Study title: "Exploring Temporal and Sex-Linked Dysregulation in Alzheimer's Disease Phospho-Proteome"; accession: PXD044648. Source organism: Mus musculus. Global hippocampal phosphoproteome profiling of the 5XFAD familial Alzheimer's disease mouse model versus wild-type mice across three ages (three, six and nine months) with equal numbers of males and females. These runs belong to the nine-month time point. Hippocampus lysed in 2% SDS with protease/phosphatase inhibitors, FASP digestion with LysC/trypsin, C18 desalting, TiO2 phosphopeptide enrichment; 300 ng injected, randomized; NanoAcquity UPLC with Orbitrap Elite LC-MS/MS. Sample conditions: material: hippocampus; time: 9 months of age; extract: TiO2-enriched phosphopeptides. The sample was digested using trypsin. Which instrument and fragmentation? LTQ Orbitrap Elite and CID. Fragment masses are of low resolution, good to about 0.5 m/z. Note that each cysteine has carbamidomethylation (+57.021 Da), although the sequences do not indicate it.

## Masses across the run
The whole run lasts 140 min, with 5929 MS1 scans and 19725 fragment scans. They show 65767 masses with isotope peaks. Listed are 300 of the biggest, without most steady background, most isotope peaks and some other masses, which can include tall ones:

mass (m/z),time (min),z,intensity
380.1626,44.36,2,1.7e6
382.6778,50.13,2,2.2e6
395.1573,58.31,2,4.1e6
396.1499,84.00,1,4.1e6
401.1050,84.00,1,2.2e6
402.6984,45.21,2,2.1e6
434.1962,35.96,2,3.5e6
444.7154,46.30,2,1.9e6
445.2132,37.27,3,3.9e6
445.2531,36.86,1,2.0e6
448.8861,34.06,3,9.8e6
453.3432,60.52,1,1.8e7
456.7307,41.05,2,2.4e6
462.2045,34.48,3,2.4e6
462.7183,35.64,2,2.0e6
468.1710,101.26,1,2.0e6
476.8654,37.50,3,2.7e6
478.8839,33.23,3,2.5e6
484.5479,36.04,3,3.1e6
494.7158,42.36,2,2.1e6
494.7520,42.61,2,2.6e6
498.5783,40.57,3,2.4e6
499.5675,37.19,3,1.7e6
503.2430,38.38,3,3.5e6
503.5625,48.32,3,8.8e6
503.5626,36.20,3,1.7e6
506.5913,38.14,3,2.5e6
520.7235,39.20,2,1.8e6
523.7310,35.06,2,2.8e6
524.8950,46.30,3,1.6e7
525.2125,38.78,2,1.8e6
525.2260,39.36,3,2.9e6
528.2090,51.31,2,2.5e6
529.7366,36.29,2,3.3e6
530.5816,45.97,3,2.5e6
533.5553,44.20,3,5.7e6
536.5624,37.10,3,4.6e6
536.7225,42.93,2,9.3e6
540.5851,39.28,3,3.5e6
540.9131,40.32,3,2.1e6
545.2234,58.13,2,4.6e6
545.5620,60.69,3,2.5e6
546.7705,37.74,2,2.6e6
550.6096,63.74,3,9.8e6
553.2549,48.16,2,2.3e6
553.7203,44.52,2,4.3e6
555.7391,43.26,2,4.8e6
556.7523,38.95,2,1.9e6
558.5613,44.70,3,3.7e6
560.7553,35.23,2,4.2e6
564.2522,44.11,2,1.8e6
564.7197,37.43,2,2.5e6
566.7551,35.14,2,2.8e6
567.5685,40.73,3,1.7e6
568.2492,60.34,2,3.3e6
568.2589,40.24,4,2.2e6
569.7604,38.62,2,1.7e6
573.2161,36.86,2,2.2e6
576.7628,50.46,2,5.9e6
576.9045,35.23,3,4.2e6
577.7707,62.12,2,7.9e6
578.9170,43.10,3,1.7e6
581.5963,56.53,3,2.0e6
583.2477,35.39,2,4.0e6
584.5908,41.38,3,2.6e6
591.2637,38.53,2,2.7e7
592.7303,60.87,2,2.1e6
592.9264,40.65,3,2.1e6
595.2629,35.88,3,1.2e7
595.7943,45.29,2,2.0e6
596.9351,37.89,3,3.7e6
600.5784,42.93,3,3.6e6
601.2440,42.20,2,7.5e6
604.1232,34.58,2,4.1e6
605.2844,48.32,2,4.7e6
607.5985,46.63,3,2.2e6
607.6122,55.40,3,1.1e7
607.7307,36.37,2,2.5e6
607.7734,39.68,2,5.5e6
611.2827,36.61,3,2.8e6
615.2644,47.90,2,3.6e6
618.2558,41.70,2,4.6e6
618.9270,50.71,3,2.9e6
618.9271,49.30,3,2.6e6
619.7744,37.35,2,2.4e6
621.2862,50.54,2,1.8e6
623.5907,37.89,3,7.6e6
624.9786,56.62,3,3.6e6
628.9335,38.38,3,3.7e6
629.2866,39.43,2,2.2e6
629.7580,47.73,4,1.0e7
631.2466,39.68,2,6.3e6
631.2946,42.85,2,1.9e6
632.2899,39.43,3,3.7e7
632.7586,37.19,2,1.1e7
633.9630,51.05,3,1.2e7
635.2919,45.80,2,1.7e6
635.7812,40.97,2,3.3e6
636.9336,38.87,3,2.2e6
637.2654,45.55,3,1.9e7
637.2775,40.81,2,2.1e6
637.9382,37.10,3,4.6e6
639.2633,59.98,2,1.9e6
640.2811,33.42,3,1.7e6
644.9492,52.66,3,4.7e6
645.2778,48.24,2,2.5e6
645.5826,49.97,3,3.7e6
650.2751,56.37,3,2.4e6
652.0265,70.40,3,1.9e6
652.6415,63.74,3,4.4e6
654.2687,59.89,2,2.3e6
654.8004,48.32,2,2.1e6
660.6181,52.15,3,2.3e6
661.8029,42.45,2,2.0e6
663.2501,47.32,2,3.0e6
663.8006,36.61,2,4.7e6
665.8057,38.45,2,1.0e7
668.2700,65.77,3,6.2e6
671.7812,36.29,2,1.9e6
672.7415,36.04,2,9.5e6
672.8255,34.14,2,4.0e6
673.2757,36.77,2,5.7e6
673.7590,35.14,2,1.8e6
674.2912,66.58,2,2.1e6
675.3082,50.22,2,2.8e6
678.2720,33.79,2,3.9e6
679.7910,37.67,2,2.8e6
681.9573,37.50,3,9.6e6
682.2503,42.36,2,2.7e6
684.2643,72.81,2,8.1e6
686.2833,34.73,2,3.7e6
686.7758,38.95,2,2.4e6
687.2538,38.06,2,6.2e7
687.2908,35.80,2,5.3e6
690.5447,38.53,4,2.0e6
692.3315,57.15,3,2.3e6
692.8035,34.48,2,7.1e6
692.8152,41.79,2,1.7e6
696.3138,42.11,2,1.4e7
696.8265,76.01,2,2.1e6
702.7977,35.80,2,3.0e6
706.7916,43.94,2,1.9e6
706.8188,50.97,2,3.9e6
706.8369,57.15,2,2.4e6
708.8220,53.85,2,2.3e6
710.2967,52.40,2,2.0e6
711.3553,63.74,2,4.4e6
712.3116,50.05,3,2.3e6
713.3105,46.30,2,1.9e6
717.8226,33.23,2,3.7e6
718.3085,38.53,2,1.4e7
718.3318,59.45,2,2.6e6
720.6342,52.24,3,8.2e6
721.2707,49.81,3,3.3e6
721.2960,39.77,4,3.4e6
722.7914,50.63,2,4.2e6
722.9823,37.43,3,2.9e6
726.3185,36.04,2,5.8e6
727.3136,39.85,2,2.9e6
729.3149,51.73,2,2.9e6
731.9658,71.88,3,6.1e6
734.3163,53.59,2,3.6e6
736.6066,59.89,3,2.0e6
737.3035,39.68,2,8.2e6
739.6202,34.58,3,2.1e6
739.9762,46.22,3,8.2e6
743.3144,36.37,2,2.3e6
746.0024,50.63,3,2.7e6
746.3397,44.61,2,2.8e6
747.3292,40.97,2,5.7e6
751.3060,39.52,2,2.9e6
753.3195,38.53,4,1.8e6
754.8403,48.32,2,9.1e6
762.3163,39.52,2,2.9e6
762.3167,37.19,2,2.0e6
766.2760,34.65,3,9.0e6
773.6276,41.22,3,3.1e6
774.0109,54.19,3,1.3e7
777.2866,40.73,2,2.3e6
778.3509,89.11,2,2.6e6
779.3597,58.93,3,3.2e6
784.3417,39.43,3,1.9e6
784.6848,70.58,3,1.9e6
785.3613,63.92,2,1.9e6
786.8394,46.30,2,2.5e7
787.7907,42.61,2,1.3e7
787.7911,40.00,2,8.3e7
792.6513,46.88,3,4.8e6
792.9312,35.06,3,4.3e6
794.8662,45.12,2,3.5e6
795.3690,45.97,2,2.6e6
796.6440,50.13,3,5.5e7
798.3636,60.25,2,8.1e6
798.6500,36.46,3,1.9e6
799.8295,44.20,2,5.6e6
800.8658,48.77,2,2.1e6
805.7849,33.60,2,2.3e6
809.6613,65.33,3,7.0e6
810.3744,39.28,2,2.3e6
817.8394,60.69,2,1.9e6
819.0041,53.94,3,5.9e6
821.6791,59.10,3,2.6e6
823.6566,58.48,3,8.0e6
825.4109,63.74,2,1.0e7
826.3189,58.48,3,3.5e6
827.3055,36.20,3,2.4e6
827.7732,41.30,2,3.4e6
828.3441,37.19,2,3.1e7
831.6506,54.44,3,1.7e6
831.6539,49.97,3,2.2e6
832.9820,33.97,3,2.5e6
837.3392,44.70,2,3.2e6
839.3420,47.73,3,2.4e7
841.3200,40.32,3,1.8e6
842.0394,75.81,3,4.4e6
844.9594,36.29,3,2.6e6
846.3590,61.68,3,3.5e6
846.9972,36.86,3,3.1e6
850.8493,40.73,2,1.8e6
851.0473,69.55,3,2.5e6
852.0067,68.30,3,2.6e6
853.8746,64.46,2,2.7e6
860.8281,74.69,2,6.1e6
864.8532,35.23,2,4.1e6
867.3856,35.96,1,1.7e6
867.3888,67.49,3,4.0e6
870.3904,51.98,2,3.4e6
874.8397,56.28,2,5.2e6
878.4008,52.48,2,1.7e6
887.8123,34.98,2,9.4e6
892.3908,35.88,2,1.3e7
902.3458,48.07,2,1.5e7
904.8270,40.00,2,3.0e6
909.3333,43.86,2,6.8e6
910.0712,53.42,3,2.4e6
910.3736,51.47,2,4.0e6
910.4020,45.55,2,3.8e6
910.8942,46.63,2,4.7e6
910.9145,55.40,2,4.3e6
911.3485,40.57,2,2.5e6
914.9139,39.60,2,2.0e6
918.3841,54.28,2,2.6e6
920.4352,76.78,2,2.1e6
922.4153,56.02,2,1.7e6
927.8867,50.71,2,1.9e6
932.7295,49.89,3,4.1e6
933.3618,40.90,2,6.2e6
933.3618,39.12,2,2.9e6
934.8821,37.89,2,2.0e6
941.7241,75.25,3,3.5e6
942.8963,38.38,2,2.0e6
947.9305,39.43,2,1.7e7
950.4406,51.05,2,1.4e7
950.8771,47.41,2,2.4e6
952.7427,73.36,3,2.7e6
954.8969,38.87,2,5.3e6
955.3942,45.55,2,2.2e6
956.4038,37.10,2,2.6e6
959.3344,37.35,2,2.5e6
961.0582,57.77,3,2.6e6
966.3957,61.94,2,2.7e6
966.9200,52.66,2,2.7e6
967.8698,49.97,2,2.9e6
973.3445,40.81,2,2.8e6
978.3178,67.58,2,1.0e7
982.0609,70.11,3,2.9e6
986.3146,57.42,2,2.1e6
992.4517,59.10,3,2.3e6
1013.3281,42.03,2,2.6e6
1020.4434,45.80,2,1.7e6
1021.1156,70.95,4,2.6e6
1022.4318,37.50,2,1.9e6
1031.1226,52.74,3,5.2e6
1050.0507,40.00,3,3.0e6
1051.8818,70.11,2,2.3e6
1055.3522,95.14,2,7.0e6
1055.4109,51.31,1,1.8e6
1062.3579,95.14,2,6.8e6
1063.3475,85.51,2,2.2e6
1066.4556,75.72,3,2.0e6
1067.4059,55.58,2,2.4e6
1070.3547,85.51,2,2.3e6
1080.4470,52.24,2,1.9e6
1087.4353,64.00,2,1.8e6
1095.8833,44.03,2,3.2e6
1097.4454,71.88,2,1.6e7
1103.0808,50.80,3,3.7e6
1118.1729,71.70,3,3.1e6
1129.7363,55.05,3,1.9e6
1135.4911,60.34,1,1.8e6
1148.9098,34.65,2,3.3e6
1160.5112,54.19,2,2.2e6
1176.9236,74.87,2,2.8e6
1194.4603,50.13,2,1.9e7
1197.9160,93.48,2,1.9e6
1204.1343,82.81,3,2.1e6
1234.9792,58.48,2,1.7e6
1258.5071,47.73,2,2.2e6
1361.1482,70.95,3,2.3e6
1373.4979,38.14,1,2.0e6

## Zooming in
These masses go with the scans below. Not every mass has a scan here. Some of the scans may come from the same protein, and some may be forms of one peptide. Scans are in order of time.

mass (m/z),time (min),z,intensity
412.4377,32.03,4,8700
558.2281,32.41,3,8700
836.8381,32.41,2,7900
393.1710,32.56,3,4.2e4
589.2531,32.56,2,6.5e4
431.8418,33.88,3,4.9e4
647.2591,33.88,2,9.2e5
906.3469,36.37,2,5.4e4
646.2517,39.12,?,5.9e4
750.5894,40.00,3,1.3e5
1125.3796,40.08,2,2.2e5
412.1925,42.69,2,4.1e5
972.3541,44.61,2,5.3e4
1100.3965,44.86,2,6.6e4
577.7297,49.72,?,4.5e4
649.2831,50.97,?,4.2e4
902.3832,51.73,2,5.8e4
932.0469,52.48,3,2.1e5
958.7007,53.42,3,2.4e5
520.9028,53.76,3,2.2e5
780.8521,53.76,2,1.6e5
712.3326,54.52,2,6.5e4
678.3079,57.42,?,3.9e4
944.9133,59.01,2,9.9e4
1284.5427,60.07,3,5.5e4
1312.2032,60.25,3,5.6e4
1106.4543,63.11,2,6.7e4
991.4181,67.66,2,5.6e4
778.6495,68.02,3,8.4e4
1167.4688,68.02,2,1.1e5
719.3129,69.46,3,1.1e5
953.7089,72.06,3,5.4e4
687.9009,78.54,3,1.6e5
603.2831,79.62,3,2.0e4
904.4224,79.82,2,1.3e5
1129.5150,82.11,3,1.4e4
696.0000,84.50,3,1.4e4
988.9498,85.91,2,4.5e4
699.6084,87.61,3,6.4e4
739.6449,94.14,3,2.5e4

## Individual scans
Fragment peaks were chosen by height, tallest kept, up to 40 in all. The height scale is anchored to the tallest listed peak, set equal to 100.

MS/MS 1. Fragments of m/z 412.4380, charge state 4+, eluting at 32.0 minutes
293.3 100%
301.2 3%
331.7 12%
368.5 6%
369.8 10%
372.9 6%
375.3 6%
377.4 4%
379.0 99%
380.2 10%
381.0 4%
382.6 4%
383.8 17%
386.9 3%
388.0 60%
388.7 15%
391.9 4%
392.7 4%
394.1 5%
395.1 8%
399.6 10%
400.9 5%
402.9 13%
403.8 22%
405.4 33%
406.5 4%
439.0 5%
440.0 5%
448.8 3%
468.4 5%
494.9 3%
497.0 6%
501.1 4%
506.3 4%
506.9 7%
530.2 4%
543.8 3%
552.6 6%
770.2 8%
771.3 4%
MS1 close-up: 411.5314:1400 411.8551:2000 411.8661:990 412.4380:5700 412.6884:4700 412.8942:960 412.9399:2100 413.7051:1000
Proposed peptide: no peptide assigned

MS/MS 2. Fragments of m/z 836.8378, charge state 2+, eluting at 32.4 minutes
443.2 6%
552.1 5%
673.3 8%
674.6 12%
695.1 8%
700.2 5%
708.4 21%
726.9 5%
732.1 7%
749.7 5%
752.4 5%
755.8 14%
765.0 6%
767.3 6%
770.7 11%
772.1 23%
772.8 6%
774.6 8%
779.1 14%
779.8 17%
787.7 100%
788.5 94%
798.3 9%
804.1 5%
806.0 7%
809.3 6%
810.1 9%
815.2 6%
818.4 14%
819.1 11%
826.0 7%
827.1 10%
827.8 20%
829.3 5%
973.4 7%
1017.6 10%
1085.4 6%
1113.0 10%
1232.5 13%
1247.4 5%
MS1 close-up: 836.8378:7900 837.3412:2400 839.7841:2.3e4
Proposed peptide: SVAGKDDNADT(+79.97)DQEK
Confidence in the match: 99%
Source protein: Kinesin-like protein KIF21A (Kif21a, Q9QXL2)
Peak annotations: y5 (700.2), y6 (815.2), y12^2 (708.4), b5 (443.2), b7 (673.3), b10 (973.4), y6-NH3 (798.3), y9-H3PO4 (1017.6), y13-H3PO4^2 (695.1), precursor-H3PO4^2 (787.7), precursor-H2O^2 (827.8)

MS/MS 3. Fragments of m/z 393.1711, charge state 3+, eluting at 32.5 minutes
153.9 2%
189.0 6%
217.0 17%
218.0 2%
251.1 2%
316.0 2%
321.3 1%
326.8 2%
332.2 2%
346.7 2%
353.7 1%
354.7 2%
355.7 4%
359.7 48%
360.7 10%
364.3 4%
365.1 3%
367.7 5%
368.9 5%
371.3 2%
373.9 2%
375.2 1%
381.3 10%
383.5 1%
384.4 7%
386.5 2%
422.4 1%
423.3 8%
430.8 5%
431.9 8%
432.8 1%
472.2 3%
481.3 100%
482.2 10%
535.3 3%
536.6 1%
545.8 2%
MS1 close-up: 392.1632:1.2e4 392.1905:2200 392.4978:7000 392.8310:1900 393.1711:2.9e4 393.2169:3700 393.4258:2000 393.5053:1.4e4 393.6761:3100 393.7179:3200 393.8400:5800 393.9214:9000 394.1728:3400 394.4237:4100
Proposed peptide: SEVQAHS(+79.97)PSR
Confidence in the match: 85%
Alternative assignments: SEVQAHSPS(+79.97)R (confidence 15%)
The doubt is over which residue is modified.
Source protein: Microtubule-associated protein 2 (Map2, P20357)
Peak annotations (first sequence): y6^2 (367.7), y8^2 (481.3), b2 (217.0), b3 (316.0), b6^2 (326.8), a2 (189.0)

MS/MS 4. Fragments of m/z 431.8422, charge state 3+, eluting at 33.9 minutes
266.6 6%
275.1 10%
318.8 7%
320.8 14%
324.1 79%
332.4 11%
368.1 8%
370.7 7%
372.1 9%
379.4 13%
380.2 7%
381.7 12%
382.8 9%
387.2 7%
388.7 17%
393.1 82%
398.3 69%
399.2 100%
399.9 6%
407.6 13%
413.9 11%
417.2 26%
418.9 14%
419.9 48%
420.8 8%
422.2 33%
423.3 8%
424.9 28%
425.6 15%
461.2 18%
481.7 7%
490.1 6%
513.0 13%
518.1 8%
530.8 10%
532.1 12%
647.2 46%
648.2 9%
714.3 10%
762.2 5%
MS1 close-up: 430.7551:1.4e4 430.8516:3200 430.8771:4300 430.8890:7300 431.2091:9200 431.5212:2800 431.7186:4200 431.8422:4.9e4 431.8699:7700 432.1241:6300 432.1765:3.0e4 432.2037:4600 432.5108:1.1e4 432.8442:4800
Proposed peptide: HNS(+79.97)VEDAEQGK
Confidence in the match: 99%
Source protein: BTB/POZ domain-containing protein KCTD4 (Kctd4, Q9D7X1)
Peak annotations: y4 (461.2), y5 (532.1), y5^2 (266.6), y7^2 (388.7), b3 (418.9), b4 (518.1), b6 (762.2), b6^2 (381.7), b7^2 (417.2), b8^2 (481.7), b5-H3PO4^2 (275.1), b7-H3PO4^2 (368.1), a4 (490.1), y6^2 or b5^2 (324.1), y3 or b6-H3PO4^2 (332.4), y6 or b5 (647.2), precursor-H3PO4^3 (399.2)

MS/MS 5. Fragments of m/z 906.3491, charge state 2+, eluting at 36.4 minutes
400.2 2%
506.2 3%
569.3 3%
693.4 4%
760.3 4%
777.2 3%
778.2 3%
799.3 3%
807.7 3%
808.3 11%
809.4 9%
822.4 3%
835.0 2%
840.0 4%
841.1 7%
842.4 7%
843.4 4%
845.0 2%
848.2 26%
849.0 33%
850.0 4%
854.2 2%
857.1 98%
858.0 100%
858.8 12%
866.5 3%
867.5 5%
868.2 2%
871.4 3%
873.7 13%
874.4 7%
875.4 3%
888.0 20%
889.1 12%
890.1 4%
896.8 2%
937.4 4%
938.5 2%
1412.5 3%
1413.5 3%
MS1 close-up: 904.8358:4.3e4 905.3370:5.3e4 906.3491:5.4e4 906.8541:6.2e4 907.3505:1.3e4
Proposed peptide: RENPPVEDS(+79.97)SDEDDK
Confidence in the match: 45%
Alternative assignments: RENPPVEDSS(+79.97)DEDDK (confidence 45%)
The doubt is over which residue is modified.
Source protein: Dolichyl-diphosphooligosaccharide--protein glycosyltransferase subunit STT3B (Stt3b, Q3TDQ1)
Peak annotations (first sequence): y4 (506.2), y12 (1412.5), b3 (400.2), b6 (693.4), b7 (822.4), b8 (937.4), y7-H3PO4 (777.2), precursor-H3PO4^2 (857.1), b8+i (938.5), y12+i (1413.5)

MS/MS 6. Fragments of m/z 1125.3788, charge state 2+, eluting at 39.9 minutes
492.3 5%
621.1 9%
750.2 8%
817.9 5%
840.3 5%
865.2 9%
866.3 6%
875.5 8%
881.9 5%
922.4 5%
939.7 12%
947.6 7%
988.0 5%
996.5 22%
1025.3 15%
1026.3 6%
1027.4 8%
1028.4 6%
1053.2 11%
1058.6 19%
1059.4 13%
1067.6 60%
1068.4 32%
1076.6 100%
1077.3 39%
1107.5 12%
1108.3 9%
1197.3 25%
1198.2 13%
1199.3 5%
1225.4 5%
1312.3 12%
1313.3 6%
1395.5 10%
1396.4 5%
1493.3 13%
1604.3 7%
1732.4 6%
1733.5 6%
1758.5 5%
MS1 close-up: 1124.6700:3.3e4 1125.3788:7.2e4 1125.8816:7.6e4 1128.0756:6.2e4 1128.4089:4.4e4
Proposed peptide: EELEQQT(+79.97)DGDCDEEDDDK
Confidence in the match: 99%
Source protein: Translocation protein SEC62 (Sec62, Q8BU14)
Peak annotations: y4 (492.3), y5 (621.1), y6 (750.2), y7 (865.2), y8 (1025.3), y10 (1197.3), y11 (1312.3), y12 (1493.3), y14^2 (875.5), y15^2 (939.7), y16^2 (996.5), b8 (1053.2), b10 (1225.4), b14 (1758.5), y12-H3PO4 (1395.5), y13-NH3 (1604.3), y14-NH3 (1732.4), b7-H3PO4 (840.3), precursor-H3PO4^2 (1076.6), y8+i (1026.3), y10+i (1198.2), y11+i (1313.3), y12-H3PO4+i (1396.4), y14-NH3+i (1733.5)

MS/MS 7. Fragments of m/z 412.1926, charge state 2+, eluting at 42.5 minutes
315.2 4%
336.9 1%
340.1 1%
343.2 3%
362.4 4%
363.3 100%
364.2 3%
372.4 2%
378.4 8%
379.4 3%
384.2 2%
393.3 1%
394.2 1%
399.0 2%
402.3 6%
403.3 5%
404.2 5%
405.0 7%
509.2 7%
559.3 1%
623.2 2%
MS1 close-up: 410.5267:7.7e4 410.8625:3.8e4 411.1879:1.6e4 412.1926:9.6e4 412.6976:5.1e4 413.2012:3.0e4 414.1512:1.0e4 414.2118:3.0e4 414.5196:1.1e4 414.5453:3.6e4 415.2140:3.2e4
Proposed peptide: no peptide assigned

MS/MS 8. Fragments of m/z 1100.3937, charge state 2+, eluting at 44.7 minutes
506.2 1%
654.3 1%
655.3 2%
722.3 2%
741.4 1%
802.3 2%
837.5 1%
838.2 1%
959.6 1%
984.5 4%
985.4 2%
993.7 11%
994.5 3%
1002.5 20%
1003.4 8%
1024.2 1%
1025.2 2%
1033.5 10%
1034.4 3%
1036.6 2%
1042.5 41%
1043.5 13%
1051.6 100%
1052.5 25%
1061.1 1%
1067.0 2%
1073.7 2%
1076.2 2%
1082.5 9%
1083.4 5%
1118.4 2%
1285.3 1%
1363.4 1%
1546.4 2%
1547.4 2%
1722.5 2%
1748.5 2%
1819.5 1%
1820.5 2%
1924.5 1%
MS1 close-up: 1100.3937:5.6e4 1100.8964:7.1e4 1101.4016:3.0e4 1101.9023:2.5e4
Proposed peptide: APLVASDSSSS(+79.97)GGS(+79.97)DSEDDEK
Confidence in the match: 55%
Alternative assignments: APLVASDSS(+79.97)SSGGS(+79.97)DSEDDEK (confidence 20%); APLVASDSSS(+79.97)SGGS(+79.97)DSEDDEK (confidence 10%); anything else (confidence 15%)
The doubt is over which residue is modified.
Source protein: Serine/threonine-protein phosphatase 6 regulatory subunit 2 (Ppp6r2, Q8R3Q2)
Peak annotations (first sequence): y4 (506.2), y6 (722.3), y16 (1748.5), b11 (1082.5), y18-H3PO4 (1820.5), b11-H3PO4 (984.5), precursor-H3PO4^2 (1051.6), b11-H3PO4+i (985.4), b11+i (1083.4)

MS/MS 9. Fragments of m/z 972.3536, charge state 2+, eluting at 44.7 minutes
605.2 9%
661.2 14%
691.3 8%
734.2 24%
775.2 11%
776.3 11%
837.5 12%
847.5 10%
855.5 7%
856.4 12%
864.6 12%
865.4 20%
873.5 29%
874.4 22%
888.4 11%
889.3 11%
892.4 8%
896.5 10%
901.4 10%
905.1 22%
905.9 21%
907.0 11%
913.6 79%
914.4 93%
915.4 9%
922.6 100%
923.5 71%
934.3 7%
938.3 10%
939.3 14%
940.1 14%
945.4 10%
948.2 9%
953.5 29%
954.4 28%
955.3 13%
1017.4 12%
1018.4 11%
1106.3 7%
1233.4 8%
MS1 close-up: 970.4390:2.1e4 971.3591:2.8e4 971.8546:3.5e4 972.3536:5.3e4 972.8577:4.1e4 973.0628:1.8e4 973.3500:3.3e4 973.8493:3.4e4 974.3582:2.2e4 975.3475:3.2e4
Proposed peptide: ES(+79.97)TESS(+79.97)NTTIEDEDVK
Confidence in the match: 10%
Alternative assignments: ESTES(+79.97)S(+79.97)NTTIEDEDVK (confidence 10%); ES(+79.97)TES(+79.97)SNTTIEDEDVK (confidence 10%); ES(+79.97)TESSNT(+79.97)TIEDEDVK (confidence 10%); anything else (confidence 60%)
The doubt is over which residue is modified.
Source protein: Calcium/calmodulin-dependent protein kinase type II subunit delta (Camk2d, Q6PHZ2), if the peptide is right
Peak annotations (first sequence): y5 (605.2), y6 (734.2), y7 (847.5)

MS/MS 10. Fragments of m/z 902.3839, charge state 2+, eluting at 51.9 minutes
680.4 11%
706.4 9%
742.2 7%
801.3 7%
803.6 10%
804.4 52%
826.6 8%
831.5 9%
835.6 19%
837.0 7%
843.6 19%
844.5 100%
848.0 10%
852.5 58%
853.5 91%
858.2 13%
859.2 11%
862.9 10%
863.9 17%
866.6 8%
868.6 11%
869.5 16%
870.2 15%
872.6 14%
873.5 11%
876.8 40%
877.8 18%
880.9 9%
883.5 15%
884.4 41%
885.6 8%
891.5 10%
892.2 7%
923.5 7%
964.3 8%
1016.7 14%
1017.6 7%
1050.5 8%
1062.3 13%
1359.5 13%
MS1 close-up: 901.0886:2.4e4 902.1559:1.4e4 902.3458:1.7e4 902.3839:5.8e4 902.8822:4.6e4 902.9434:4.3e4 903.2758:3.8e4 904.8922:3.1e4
Proposed peptide: THSTSSSIGSGES(+79.97)PFSR
Confidence in the match: 25%
Alternative assignments: THSTSSSIGSGESPFS(+79.97)R (confidence 5%); THSTSSSIGS(+79.97)GESPFSR (confidence 5%); THSTSSS(+79.97)IGSGESPFSR (confidence 5%); anything else (confidence 60%)
The doubt is over which residue is modified.
Source protein: Protein NDRG3 (Ndrg3, Q9QYF9), if the peptide is right
Peak annotations (first sequence): b8 (801.3), b9 (858.2), precursor-H3PO4^2 (853.5)

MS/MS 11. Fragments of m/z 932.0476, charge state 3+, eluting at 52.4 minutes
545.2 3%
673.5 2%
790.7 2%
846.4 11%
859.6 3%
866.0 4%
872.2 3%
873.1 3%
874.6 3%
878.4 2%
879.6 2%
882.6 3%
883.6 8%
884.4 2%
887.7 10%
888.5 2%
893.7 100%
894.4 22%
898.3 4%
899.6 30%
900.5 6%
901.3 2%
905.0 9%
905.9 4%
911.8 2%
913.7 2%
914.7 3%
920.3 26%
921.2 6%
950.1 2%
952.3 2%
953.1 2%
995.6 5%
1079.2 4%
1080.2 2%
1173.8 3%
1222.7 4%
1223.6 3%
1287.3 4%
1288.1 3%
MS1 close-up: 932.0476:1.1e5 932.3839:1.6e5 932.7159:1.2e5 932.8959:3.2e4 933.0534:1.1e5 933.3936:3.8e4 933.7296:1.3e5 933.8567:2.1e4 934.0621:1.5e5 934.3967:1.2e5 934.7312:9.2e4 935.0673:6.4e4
Proposed peptide: EESYES(+79.97)SGEHESLTM(+15.99)ESLKPDEGK
Confidence in the match: 30%
Alternative assignments: EES(+79.97)YESSGEHESLTM(+15.99)ESLKPDEGK (confidence 20%); EESY(+79.97)ESSGEHESLTM(+15.99)ESLKPDEGK (confidence 10%); EESYESSGEHESLTM(+15.99)ES(+79.97)LKPDEGK (confidence 10%); anything else (confidence 30%)
The doubt is over which residue is modified.
Source protein: Microtubule-associated protein 2 (Map2, P20357), if the peptide is right
Peak annotations (first sequence): y5 (545.2), y18^2 (995.6), y19^2 (1079.2), y22^3 (846.4), b15-H2O^2 (887.7), precursor-H3PO4^3 (899.6)

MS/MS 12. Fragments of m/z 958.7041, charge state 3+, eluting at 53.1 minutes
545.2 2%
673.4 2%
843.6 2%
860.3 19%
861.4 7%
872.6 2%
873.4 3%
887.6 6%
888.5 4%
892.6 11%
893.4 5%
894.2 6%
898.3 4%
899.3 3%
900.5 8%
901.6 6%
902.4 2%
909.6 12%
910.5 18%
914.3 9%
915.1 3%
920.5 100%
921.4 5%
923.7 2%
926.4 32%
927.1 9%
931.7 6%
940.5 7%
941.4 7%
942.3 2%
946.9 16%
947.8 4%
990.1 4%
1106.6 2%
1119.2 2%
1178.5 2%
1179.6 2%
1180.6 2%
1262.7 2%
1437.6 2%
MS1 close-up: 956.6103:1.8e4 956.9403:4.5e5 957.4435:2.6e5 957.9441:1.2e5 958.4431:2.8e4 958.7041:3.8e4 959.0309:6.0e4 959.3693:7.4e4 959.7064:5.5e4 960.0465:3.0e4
Proposed peptide: EESYES(+79.97)SGEHES(+79.97)LTM(+15.99)ESLKPDEGK
Confidence in the match: 15%
Alternative assignments: EES(+79.97)YESSGEHES(+79.97)LTM(+15.99)ESLKPDEGK (confidence 10%); EESYESS(+79.97)GEHES(+79.97)LTM(+15.99)ESLKPDEGK (confidence 10%); EESYES(+79.97)SGEHESLT(+79.97)M(+15.99)ESLKPDEGK (confidence 5%); anything else (confidence 60%)
The doubt is over which residue is modified.
Source protein: Microtubule-associated protein 2 (Map2, P20357), if the peptide is right
Peak annotations (first sequence): y5 (545.2), y6 (673.4), y8 (873.4), b7 (892.6), y16-H3PO4^2 (914.3), precursor-H3PO4^3 (926.4), b7+i (893.4)

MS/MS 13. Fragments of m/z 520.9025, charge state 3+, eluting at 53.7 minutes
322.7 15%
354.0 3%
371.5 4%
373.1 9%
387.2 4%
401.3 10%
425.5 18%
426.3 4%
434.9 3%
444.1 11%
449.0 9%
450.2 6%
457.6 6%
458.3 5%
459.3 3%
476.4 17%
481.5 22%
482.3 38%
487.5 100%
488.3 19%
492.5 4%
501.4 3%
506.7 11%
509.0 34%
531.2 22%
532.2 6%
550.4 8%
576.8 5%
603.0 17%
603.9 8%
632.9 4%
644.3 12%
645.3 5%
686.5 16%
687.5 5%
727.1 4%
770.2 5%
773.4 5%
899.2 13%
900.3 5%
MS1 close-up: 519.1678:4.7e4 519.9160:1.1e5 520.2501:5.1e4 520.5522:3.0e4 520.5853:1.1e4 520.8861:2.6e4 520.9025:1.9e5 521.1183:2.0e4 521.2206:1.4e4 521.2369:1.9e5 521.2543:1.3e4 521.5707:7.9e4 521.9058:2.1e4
Proposed peptide: ES(+79.97)PSHGLELSAPEK
Confidence in the match: 95%
Source protein: Long-chain-fatty-acid--CoA ligase ACSBG1 (Acsbg1, Q99PU5)
Peak annotations: y3 (373.1), y4 (444.1), y5 (531.2), y6 (644.3), y6^2 (322.7), y7 (773.4), y7^2 (387.2), y12^2 (632.9), b7-H2O (770.2), b8-H2O (899.2), b9-H2O^2 (506.7), y5+i (532.2), y6+i (645.3), b8-H2O+i (900.3)

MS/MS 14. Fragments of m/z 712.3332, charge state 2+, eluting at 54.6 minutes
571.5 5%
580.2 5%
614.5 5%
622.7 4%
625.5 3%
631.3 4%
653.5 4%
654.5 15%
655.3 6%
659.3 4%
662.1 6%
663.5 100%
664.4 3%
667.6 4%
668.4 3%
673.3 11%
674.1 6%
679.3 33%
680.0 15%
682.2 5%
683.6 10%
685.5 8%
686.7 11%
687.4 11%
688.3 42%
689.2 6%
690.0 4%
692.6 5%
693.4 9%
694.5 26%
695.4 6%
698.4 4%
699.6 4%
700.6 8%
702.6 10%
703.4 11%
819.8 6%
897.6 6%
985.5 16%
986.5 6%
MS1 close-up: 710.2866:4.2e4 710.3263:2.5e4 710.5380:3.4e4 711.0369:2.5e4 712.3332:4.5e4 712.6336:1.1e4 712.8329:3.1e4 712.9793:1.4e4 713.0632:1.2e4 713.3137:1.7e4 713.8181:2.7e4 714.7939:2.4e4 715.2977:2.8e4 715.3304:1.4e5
Proposed peptide: S(+79.97)PSSPSLGSLQQR
Confidence in the match: 50%
Alternative assignments: SPSS(+79.97)PSLGSLQQR (confidence 25%); SPS(+79.97)SPSLGSLQQR (confidence 15%)
The doubt is over which residue is modified.
Source protein: CAP-Gly domain-containing linker protein 3 (Clip3, B9EHT4)
Peak annotations (first sequence): y5 (631.3), y6 (688.3), y9 (985.5), precursor-H3PO4^2 (663.5), precursor-H2O^2 (703.4), y6+i (689.2), y9+i (986.5)

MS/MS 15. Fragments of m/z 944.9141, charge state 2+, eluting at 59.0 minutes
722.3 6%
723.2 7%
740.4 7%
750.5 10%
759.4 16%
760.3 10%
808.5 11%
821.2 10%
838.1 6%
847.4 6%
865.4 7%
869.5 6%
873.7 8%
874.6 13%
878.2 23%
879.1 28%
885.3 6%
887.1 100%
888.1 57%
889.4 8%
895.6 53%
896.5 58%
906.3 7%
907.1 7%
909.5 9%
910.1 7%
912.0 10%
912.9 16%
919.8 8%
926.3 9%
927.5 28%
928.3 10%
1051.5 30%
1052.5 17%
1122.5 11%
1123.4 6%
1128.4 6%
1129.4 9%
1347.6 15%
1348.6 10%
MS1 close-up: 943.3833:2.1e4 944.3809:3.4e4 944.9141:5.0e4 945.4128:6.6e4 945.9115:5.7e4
Proposed peptide: CLTS(+79.97)PQAYENQEQLK
Confidence in the match: 80%
Alternative assignments: CLT(+79.97)SPQAYENQEQLK (confidence 20%)
The doubt is over which residue is modified.
Source protein: Sodium/hydrogen exchanger 6 (Slc9a6, A1L3P4)
Peak annotations (first sequence): y6 (759.4), y8 (1051.5), y9 (1122.5), y11 (1347.6), y13^2 (808.5), y14^2 (865.4), b7 (838.1), b7-H3PO4 (740.4), b7-NH3 (821.2), precursor-H3PO4^2 (895.6), y6+i (760.3), y8+i (1052.5), y9+i (1123.4), y11+i (1348.6)

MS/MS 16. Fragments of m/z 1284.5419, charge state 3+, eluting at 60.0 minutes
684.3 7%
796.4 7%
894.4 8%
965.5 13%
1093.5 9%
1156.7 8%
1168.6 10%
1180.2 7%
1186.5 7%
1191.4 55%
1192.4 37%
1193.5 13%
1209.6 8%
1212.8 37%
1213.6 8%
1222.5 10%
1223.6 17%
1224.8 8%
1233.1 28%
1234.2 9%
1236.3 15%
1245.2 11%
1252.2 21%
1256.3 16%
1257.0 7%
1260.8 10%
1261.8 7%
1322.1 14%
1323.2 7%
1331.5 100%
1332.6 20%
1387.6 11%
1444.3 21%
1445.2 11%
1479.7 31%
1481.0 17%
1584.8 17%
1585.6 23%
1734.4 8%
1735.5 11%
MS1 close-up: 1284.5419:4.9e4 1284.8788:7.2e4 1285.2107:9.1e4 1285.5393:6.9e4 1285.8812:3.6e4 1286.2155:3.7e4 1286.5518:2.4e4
Proposed peptide: TDPAPMAPPPRGEEEEEEEEDEPVPEAPS(+79.97)PTQER
Confidence in the match: 80%
Alternative assignments: TDPAPMAPPPRGEEEEEEEEDEPVPEAPSPT(+79.97)QER (confidence 10%)
The doubt is over which residue is modified.
Source protein: CAP-Gly domain-containing linker protein 3 (Clip3, B9EHT4)
Peak annotations (first sequence): y7 (894.4), y8 (965.5), y10 (1191.4), y12 (1387.6), y27^2 (1584.8), y30^2 (1734.4), y30^3 (1156.7), y32^3 (1212.8), b7 (684.3), b21^2 (1168.6), b22^2 (1233.1), b24^2 (1331.5), b26^2 (1444.3), b27^2 (1479.7), y7-H3PO4 (796.4), y10-H3PO4 (1093.5), b24-H2O^2 (1322.1), precursor-H3PO4^3 (1252.2), y10+i (1192.4)

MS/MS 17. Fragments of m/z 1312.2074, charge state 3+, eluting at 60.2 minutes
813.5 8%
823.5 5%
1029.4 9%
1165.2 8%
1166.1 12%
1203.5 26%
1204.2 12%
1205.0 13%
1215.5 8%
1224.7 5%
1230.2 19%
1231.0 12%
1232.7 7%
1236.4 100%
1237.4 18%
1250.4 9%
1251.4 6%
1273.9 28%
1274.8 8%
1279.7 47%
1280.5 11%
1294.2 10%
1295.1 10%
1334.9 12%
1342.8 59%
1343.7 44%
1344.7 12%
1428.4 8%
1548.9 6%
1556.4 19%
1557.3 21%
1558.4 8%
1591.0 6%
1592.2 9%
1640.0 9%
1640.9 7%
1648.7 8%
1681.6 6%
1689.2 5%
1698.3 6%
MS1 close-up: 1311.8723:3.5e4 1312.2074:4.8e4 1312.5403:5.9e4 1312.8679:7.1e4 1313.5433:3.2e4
Proposed peptide: NNPSQDS(+79.97)PCGLPEEGTLSETDRETCEQASTESATR at M+1
Confidence in the match: 70%
Alternative assignments: NNPS(+79.97)QDSPCGLPEEGTLSETDRETCEQASTESATR at M+1 (confidence 10%); anything else (confidence 20%)
The doubt is over which residue is modified.
Source protein: DDB1- and CUL4-associated factor 6 (Dcaf6, Q9DC22), if the peptide is right
Peak annotations (first sequence): y14^2 (813.5), y18^2 (1029.4), y21^2 (1165.2), y23^2 (1294.2), y24^2 (1342.8), y28^2 (1556.4), y29^2 (1640.0), y34^3 (1273.9), b7 (823.5), b11 (1250.4), b28^2 (1592.2), y29-H3PO4^2 (1591.0), y30-H3PO4^2 (1648.7), y33-H3PO4^3 or y32^3 (1203.5), b11+i (1251.4)

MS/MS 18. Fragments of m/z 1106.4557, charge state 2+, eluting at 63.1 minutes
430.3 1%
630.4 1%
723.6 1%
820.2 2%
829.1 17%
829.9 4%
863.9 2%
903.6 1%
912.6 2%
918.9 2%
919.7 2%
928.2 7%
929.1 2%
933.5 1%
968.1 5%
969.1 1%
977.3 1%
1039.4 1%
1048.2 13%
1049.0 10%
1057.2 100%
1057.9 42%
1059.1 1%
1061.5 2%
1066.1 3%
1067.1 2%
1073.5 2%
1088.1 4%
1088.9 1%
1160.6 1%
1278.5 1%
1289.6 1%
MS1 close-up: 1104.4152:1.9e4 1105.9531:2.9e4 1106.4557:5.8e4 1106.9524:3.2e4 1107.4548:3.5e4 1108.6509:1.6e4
Proposed peptide: no peptide assigned

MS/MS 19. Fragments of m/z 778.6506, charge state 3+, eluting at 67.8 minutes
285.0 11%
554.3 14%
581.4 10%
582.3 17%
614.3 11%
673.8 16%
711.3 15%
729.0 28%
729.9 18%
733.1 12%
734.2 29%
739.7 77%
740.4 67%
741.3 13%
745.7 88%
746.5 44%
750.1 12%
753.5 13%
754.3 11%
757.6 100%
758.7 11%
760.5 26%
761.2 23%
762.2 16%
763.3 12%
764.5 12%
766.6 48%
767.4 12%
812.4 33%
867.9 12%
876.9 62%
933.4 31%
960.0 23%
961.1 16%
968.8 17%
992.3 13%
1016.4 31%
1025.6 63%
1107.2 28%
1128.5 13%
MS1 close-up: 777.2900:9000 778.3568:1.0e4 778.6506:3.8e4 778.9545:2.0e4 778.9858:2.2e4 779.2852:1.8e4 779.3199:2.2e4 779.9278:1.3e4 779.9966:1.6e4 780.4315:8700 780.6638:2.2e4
Proposed peptide: NGILAIEGTGSDVDDDM(+15.99)S(+79.97)GDEK
Confidence in the match: 98%
Source protein: Ubiquitin carboxyl-terminal hydrolase 9X (Usp9x, P70398)
Peak annotations: y6 (762.2), y8 (992.3), y9 (1107.2), y13^2 (733.1), y15^2 (812.4), y16^2 (876.9), y17^2 (933.4), y18^2 (968.8), y19^2 (1025.6), b3 (285.0), b6 (582.3), b7 (711.3), b12 (1128.5), b13^2 (614.3), y16-H2O^2 (867.9), y18-H2O^2 (960.0), y19-H2O^2 (1016.4), a8 (740.4), y9^2 or a6 (554.3), precursor-H3PO4^3 (745.7)

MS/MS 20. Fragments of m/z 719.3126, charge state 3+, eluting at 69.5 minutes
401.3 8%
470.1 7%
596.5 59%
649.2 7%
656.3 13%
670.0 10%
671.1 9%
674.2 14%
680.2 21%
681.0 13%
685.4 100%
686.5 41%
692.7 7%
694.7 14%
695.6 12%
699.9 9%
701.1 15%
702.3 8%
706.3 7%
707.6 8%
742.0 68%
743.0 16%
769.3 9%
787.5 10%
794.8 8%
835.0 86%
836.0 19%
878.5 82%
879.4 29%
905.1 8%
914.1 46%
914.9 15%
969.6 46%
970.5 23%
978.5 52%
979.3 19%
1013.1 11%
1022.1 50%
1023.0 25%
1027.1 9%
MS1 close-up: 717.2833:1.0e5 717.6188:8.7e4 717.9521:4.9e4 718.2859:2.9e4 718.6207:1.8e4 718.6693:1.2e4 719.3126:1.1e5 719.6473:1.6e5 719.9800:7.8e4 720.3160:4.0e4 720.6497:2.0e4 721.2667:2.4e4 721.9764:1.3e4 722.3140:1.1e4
Proposed peptide: ISEASWLPEEHYSSS(+79.97)PEK
Confidence in the match: 40%
Alternative assignments: ISEASWLPEEHY(+79.97)SSSPEK (confidence 25%); ISEASWLPEEHYSS(+79.97)SPEK (confidence 10%); ISEASWLPEEHYS(+79.97)SSPEK (confidence 10%)
The doubt is over which residue is modified.
Source protein: DmX-like protein 1 (Dmxl1, Q6PNC0)
Peak annotations (first sequence): y11^2 (685.4), y12^2 (742.0), y13^2 (835.0), y14^2 (878.5), y15^2 (914.1), y16^2 (978.5), y17^2 (1022.1), b4 (401.3), b6 (674.2), b7 (787.5), y12-H3PO4^2 (692.7), y15-H2O^2 (905.1), y17-H3PO4^3 (649.2), b5-H2O (470.1), b6-H2O (656.3)

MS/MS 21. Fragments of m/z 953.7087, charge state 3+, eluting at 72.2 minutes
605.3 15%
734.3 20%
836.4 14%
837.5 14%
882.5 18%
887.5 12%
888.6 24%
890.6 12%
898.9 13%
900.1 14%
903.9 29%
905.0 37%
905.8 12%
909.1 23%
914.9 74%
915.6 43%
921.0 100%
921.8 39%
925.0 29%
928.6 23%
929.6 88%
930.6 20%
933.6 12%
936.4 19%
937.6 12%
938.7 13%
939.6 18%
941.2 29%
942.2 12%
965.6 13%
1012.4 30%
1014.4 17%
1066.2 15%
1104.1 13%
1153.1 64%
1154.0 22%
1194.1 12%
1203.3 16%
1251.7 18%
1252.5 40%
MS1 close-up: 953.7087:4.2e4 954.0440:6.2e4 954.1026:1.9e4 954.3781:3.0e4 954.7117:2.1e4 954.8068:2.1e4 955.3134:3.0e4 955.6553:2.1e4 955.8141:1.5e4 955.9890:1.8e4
Proposed peptide: ENIPTPALES(+79.97)TES(+79.97)S(+79.97)NTTIEDEDVK
Confidence in the match: 15%
Alternative assignments: ENIPTPALES(+79.97)T(+79.97)ES(+79.97)SNTTIEDEDVK (confidence 5%); ENIPTPALES(+79.97)TES(+79.97)SNT(+79.97)TIEDEDVK (confidence 5%); ENIPTPALEST(+79.97)ES(+79.97)S(+79.97)NTTIEDEDVK (confidence 5%); anything else (confidence 70%)
The doubt is over which residue is modified.
Source protein: Calcium/calmodulin-dependent protein kinase II, delta (Camk2d, F6RWZ9), if the peptide is right
Peak annotations (first sequence): y5 (605.3), y6 (734.3), y16^2 (1012.4), y19^2 (1153.1), b8 (836.4), b9 (965.6), y15-H3PO4^2 (898.9), b18-H3PO4^2 (1014.4), y19-H3PO4^2 or y18^2 (1104.1), y20^2 or y21-H3PO4^2 (1203.3), precursor-H3PO4^3 (921.0)

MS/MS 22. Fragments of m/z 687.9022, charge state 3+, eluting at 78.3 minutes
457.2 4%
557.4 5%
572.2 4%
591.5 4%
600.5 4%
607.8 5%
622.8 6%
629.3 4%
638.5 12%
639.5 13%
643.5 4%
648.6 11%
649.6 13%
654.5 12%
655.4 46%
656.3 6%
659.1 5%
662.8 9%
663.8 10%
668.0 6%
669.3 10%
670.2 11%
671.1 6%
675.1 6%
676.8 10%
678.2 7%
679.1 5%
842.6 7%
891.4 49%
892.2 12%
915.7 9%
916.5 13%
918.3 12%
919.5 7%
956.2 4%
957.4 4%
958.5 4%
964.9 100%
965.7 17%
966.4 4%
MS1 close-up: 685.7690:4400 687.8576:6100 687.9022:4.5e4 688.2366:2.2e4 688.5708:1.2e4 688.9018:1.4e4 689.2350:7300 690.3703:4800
Proposed peptide: unassigned

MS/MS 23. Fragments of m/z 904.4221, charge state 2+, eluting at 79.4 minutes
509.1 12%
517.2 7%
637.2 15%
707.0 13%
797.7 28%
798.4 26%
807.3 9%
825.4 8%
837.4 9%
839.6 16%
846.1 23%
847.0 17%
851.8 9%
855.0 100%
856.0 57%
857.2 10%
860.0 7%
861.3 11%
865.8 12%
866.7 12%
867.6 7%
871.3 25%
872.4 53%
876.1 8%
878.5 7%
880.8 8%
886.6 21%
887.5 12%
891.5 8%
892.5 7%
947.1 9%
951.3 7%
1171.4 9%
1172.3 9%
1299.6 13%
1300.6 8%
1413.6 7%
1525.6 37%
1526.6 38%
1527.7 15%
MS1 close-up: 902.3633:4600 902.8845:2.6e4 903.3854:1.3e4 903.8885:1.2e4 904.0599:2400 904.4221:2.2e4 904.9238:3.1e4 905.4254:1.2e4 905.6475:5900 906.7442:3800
Proposed peptide: LTPAEEESNSLQLLS(+79.97)P
Confidence in the match: 90%
Source protein: Metaxin (Mtx3, D3YTP3)
Peak annotations: y4 (509.1), y5 (637.2), y7 (837.4), y8 (951.3), b11 (1171.4), b12 (1299.6), b14 (1525.6), precursor-H3PO4^2 (855.0), b12+i (1300.6), b14+i (1526.6)

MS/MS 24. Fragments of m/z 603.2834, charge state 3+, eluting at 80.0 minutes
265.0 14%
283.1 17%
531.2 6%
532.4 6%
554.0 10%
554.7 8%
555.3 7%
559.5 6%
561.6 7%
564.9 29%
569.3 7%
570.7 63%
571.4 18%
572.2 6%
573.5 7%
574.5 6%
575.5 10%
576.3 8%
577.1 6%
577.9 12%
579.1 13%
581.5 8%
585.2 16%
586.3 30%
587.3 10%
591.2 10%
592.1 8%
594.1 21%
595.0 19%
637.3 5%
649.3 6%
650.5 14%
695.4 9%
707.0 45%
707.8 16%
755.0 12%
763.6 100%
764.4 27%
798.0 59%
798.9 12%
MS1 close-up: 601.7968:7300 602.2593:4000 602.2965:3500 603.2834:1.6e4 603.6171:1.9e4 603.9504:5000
Proposed peptide: LTPAEEESNSLQLLS(+79.97)P
Confidence in the match: 60%
Alternative assignments: anything else (confidence 40%)
Source protein: Metaxin (Mtx3, D3YTP3), if the peptide is right
Peak annotations: y2 (283.1), y5 (637.3), b11^2 (586.3), b12^2 (650.5), b13^2 (707.0), b14^2 (763.6), y2-H2O (265.0), b15-H3PO4^2 (798.0), precursor-H3PO4^3 (570.7)

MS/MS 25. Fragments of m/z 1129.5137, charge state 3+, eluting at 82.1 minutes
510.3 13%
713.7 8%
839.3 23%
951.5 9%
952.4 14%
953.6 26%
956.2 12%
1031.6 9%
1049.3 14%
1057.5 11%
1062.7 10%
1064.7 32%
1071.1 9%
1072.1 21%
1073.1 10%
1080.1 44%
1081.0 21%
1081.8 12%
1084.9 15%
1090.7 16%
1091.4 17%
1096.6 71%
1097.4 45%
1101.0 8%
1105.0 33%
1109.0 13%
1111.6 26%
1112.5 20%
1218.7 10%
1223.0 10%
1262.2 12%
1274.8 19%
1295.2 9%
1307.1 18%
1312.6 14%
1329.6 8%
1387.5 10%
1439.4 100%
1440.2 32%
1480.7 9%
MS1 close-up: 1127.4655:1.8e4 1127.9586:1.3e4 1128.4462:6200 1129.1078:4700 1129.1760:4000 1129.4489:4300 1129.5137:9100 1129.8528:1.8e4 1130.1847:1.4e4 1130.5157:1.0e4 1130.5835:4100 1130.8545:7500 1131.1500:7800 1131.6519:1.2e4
Proposed peptide: DLPAIPGVTSPTSDEPPMQASQSQLPSS(+79.97)PEDK
Confidence in the match: 75%
Alternative assignments: DLPAIPGVTSPTSDEPPMQASQSQLPS(+79.97)SPEDK (confidence 15%)
The doubt is over which residue is modified.
Source protein: Eukaryotic translation initiation factor 4E-binding protein 1 (Eif4ebp1, Q60876)
Peak annotations (first sequence): y7 (839.3), y8 (952.4), y23^2 (1262.2), y24^2 (1312.6), y27^2 (1439.4), b5 (510.3), b10 (951.5), b15 (1480.7), b25^2 (1274.8), y22^2 or b13-H2O (1218.7), precursor-H3PO4^3 (1096.6)

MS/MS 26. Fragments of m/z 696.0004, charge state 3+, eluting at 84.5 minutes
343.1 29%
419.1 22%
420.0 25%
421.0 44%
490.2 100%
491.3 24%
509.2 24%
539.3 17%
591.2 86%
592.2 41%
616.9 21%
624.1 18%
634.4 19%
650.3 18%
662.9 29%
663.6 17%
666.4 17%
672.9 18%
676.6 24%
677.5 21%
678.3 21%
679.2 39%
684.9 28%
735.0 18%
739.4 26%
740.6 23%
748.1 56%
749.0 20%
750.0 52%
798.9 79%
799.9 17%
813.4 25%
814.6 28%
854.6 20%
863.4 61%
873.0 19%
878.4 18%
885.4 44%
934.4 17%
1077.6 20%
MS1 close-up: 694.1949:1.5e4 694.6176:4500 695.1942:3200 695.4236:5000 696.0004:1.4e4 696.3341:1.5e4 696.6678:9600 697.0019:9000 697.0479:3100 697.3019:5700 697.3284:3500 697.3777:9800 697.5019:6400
Proposed peptide: KGSIS(+79.97)DGSNILDEVTFPAR
Confidence in the match: 35%
Alternative assignments: KGS(+79.97)ISDGSNILDEVTFPAR (confidence 35%); KGSISDGS(+79.97)NILDEVTFPAR (confidence 15%)
The doubt is over which residue is modified.
Source protein: Membrane protein MLC1 (Mlc1, Q8VHK5)
Peak annotations (first sequence): y3 (343.1), y4 (490.2), y5 (591.2), y8 (934.4), b12^2 (634.4), b14^2 (748.1), b15^2 (798.9), b14-H2O^2 (739.4), b15-H3PO4^2 (750.0), b16-H2O^2 (863.4), b6-H2O or b13-H3PO4^2 (650.3), precursor-H3PO4^3 (663.6), y4+i (491.3), y5+i (592.2)

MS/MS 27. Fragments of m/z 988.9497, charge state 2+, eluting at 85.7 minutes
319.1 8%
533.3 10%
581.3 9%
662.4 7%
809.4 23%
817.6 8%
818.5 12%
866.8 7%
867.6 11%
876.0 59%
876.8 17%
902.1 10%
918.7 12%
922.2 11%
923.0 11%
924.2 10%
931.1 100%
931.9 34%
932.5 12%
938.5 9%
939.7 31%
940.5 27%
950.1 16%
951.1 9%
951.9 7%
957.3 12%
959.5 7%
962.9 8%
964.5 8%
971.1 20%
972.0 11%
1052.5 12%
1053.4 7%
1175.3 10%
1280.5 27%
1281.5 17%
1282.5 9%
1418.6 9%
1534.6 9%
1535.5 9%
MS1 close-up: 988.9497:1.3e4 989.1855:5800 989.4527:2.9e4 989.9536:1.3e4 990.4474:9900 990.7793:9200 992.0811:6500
Proposed peptide: LISESS(+79.97)PMNEFETLTAK
Confidence in the match: 75%
Alternative assignments: LISES(+79.97)SPMNEFETLTAK (confidence 20%)
The doubt is over which residue is modified.
Source protein: Kinesin-like protein KIF21A (Kif21a, Q9QXL2)
Peak annotations (first sequence): y3 (319.1), y5 (533.3), y6 (662.4), y7 (809.4), y8 (938.5), y9 (1052.5), y11 (1280.5), y13 (1534.6), y15^2 (876.0), y16^2 (932.5), y15-H2O^2 (866.8), precursor-H3PO4^2 (939.7), y9+i (1053.4), y11+i (1281.5), y13+i (1535.5)

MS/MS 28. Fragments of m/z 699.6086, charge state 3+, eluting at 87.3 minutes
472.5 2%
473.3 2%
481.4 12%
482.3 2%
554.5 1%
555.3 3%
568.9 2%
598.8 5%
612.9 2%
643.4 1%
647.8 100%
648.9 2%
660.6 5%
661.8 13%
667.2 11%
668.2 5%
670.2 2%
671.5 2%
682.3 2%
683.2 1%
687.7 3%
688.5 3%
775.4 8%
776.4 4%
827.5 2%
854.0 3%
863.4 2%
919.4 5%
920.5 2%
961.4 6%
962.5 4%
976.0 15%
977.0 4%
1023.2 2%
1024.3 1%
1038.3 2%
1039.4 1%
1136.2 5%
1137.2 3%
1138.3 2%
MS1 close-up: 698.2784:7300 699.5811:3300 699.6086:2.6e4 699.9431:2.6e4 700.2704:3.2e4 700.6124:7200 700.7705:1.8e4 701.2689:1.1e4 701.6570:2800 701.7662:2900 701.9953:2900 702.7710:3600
Proposed peptide: GTGQS(+79.97)DDS(+79.97)DIWDDTALIK
Confidence in the match: 50%
Alternative assignments: GT(+79.97)GQSDDS(+79.97)DIWDDTALIK (confidence 25%); GT(+79.97)GQS(+79.97)DDSDIWDDTALIK (confidence 15%)
The doubt is over which residue is modified.
Source protein: Survival motor neuron protein (Smn1, P97801)
Peak annotations (first sequence): y7 (775.4), y8 (961.4), y8^2 (481.4), b9 (1023.2), b10 (1136.2), b10^2 (568.9), b11^2 (661.8), b16^2 (919.4), b17^2 (976.0), b10-H3PO4 (1038.3), b11-H3PO4^2 (612.9), precursor-H3PO4^3 (667.2), y7+i (776.4), y8+i (962.5), b9+i (1024.3), b10-H3PO4+i (1039.4), b10+i (1137.2)

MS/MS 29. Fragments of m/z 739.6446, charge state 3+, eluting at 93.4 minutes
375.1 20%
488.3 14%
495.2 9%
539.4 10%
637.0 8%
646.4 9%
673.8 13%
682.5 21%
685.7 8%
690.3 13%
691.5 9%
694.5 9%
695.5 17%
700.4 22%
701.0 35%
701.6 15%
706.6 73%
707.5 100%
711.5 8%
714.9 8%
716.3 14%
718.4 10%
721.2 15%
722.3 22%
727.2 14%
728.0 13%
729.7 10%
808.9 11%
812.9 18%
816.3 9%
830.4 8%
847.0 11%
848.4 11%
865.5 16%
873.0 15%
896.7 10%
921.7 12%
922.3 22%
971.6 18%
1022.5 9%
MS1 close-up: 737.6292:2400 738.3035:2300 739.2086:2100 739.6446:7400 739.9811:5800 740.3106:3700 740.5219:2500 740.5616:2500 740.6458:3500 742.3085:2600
Proposed peptide: (-17.03)-QSLNS(+79.97)PS(+79.97)PGETEMDLLVTR
Confidence in the match: 65%
Alternative assignments: (-17.03)-QS(+79.97)LNSPS(+79.97)PGETEMDLLVTR (confidence 15%); (-17.03)-QSLNS(+79.97)PSPGET(+79.97)EMDLLVTR (confidence 5%); anything else (confidence 15%)
The doubt is over which residue is modified.
Source protein: RIKEN cDNA D430041D05 gene (D430041D05Rik, A0A2R8VKG2)
Peak annotations (first sequence): y3 (375.1), y4 (488.3), y6 (716.3), y9^2 (539.4), y14^2 (812.9), y15^2 (896.7), b6 (690.3), b12^2 (685.7), b14^2 (808.9), b15^2 (865.5), b16^2 (921.7), b17^2 (971.6), y7-NH3 (830.4), b5-H3PO4 (495.2), b12-H3PO4^2 (637.0), b15-H3PO4^2 (816.3), b16-H3PO4^2 (873.0), precursor-H3PO4^3 (706.6)

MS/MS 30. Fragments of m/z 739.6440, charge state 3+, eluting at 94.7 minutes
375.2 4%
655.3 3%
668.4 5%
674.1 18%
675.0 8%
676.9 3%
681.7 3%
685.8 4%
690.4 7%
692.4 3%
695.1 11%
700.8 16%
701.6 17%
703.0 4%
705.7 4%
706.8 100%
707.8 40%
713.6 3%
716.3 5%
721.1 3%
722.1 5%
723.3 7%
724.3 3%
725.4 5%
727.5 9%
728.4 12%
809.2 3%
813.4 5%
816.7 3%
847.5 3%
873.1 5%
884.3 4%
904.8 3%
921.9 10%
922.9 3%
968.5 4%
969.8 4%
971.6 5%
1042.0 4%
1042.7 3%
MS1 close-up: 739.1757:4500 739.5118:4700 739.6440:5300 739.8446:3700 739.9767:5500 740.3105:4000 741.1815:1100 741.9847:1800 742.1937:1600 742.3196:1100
Proposed peptide: (-17.03)-QSLNS(+79.97)PS(+79.97)PGETEMDLLVTR
Confidence in the match: 45%
Alternative assignments: (-17.03)-QS(+79.97)LNS(+79.97)PSPGETEMDLLVTR (confidence 20%); (-17.03)-QS(+79.97)LNSPS(+79.97)PGETEMDLLVTR (confidence 10%); (-17.03)-QSLNS(+79.97)PSPGET(+79.97)EMDLLVTR (confidence 5%); anything else (confidence 20%)
The doubt is over which residue is modified.
Source protein: RIKEN cDNA D430041D05 gene (D430041D05Rik, A0A2R8VKG2)
Peak annotations (first sequence): y3 (375.2), y6 (716.3), b12^2 (685.8), b16^2 (921.9), b17^2 (971.6), precursor-H3PO4^3 (706.8)

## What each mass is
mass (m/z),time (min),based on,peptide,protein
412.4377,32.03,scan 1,not assigned,-
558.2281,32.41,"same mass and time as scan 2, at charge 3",SVAGKDDNADT(+79.97)DQEK,Kif21a
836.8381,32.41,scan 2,SVAGKDDNADT(+79.97)DQEK,Kif21a
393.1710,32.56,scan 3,SEVQAHS(+79.97)PSR (site uncertain),Map2
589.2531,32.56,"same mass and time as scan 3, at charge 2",SEVQAHS(+79.97)PSR (site uncertain),Map2
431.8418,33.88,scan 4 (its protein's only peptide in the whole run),HNS(+79.97)VEDAEQGK,Kctd4 (rests on one peptide)
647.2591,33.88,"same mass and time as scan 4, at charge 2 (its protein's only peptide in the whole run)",HNS(+79.97)VEDAEQGK,Kctd4 (rests on one peptide)
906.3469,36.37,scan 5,RENPPVEDS(+79.97)SDEDDK (site uncertain),Stt3b
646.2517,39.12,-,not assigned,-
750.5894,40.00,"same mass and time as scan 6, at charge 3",EELEQQT(+79.97)DGDCDEEDDDK,Sec62
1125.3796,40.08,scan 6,EELEQQT(+79.97)DGDCDEEDDDK,Sec62
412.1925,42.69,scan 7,not assigned,-
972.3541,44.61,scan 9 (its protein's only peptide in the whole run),ES(+79.97)TESS(+79.97)NTTIEDEDVK (only a guess),"Camk2d, if the peptide is right (rests on one peptide)"
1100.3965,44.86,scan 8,APLVASDSSSS(+79.97)GGS(+79.97)DSEDDEK (site uncertain),Ppp6r2
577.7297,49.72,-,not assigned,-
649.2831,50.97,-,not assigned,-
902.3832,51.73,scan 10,THSTSSSIGSGES(+79.97)PFSR (only a guess),"Ndrg3, if the peptide is right"
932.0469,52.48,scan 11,EESYES(+79.97)SGEHESLTM(+15.99)ESLKPDEGK (only a guess),"Map2, if the peptide is right"
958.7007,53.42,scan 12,EESYES(+79.97)SGEHES(+79.97)LTM(+15.99)ESLKPDEGK (only a guess),"Map2, if the peptide is right"
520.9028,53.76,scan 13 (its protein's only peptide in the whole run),ES(+79.97)PSHGLELSAPEK,Acsbg1 (rests on one peptide)
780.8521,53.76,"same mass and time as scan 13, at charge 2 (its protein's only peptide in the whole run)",ES(+79.97)PSHGLELSAPEK,Acsbg1 (rests on one peptide)
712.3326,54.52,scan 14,S(+79.97)PSSPSLGSLQQR (site uncertain),Clip3
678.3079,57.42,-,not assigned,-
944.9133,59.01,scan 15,CLTS(+79.97)PQAYENQEQLK (site uncertain),Slc9a6
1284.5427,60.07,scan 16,TDPAPMAPPPRGEEEEEEEEDEPVPEAPS(+79.97)PTQER (site uncertain),Clip3
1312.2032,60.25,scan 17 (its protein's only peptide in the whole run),NNPSQDS(+79.97)PCGLPEEGTLSETDRETCEQASTESATR at M+1 (uncertain),"Dcaf6, if the peptide is right (rests on one peptide)"
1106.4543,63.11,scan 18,not assigned,-
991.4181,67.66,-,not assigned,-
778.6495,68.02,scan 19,NGILAIEGTGSDVDDDM(+15.99)S(+79.97)GDEK,Usp9x
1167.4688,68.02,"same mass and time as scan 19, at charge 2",NGILAIEGTGSDVDDDM(+15.99)S(+79.97)GDEK,Usp9x
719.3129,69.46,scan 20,ISEASWLPEEHYSSS(+79.97)PEK (site uncertain),Dmxl1
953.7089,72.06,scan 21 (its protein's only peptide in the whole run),ENIPTPALES(+79.97)TES(+79.97)S(+79.97)NTTIEDEDVK (only a guess),"Camk2d, if the peptide is right (rests on one peptide)"
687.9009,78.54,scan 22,not assigned,-
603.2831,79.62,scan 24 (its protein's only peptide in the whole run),LTPAEEESNSLQLLS(+79.97)P (uncertain),"Mtx3, if the peptide is right (rests on one peptide)"
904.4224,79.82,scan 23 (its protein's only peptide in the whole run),LTPAEEESNSLQLLS(+79.97)P,Mtx3 (rests on one peptide)
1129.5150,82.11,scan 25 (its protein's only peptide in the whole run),DLPAIPGVTSPTSDEPPMQASQSQLPSS(+79.97)PEDK (site uncertain),Eif4ebp1 (rests on one peptide)
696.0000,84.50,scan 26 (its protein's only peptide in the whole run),KGSIS(+79.97)DGSNILDEVTFPAR (site uncertain),Mlc1 (rests on one peptide)
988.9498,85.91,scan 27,LISESS(+79.97)PMNEFETLTAK (site uncertain),Kif21a
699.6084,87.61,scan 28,GTGQS(+79.97)DDS(+79.97)DIWDDTALIK (site uncertain),Smn1
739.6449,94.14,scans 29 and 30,(-17.03)-QSLNS(+79.97)PS(+79.97)PGETEMDLLVTR (site uncertain),RIKEN cDNA D430041D05 gene (A0A2R8VKG2)

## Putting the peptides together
- Scans 2 and 27: 2 peptides of Kinesin-like protein KIF21A (Kif21a, Q9QXL2). These scans cover residues 253-269 and 571-585 of its 1672 residues.
- Scans 14 and 16: 2 peptides of CAP-Gly domain-containing linker protein 3 (Clip3, B9EHT4). These scans cover residues 4-37 and 399-411 of its 547 residues.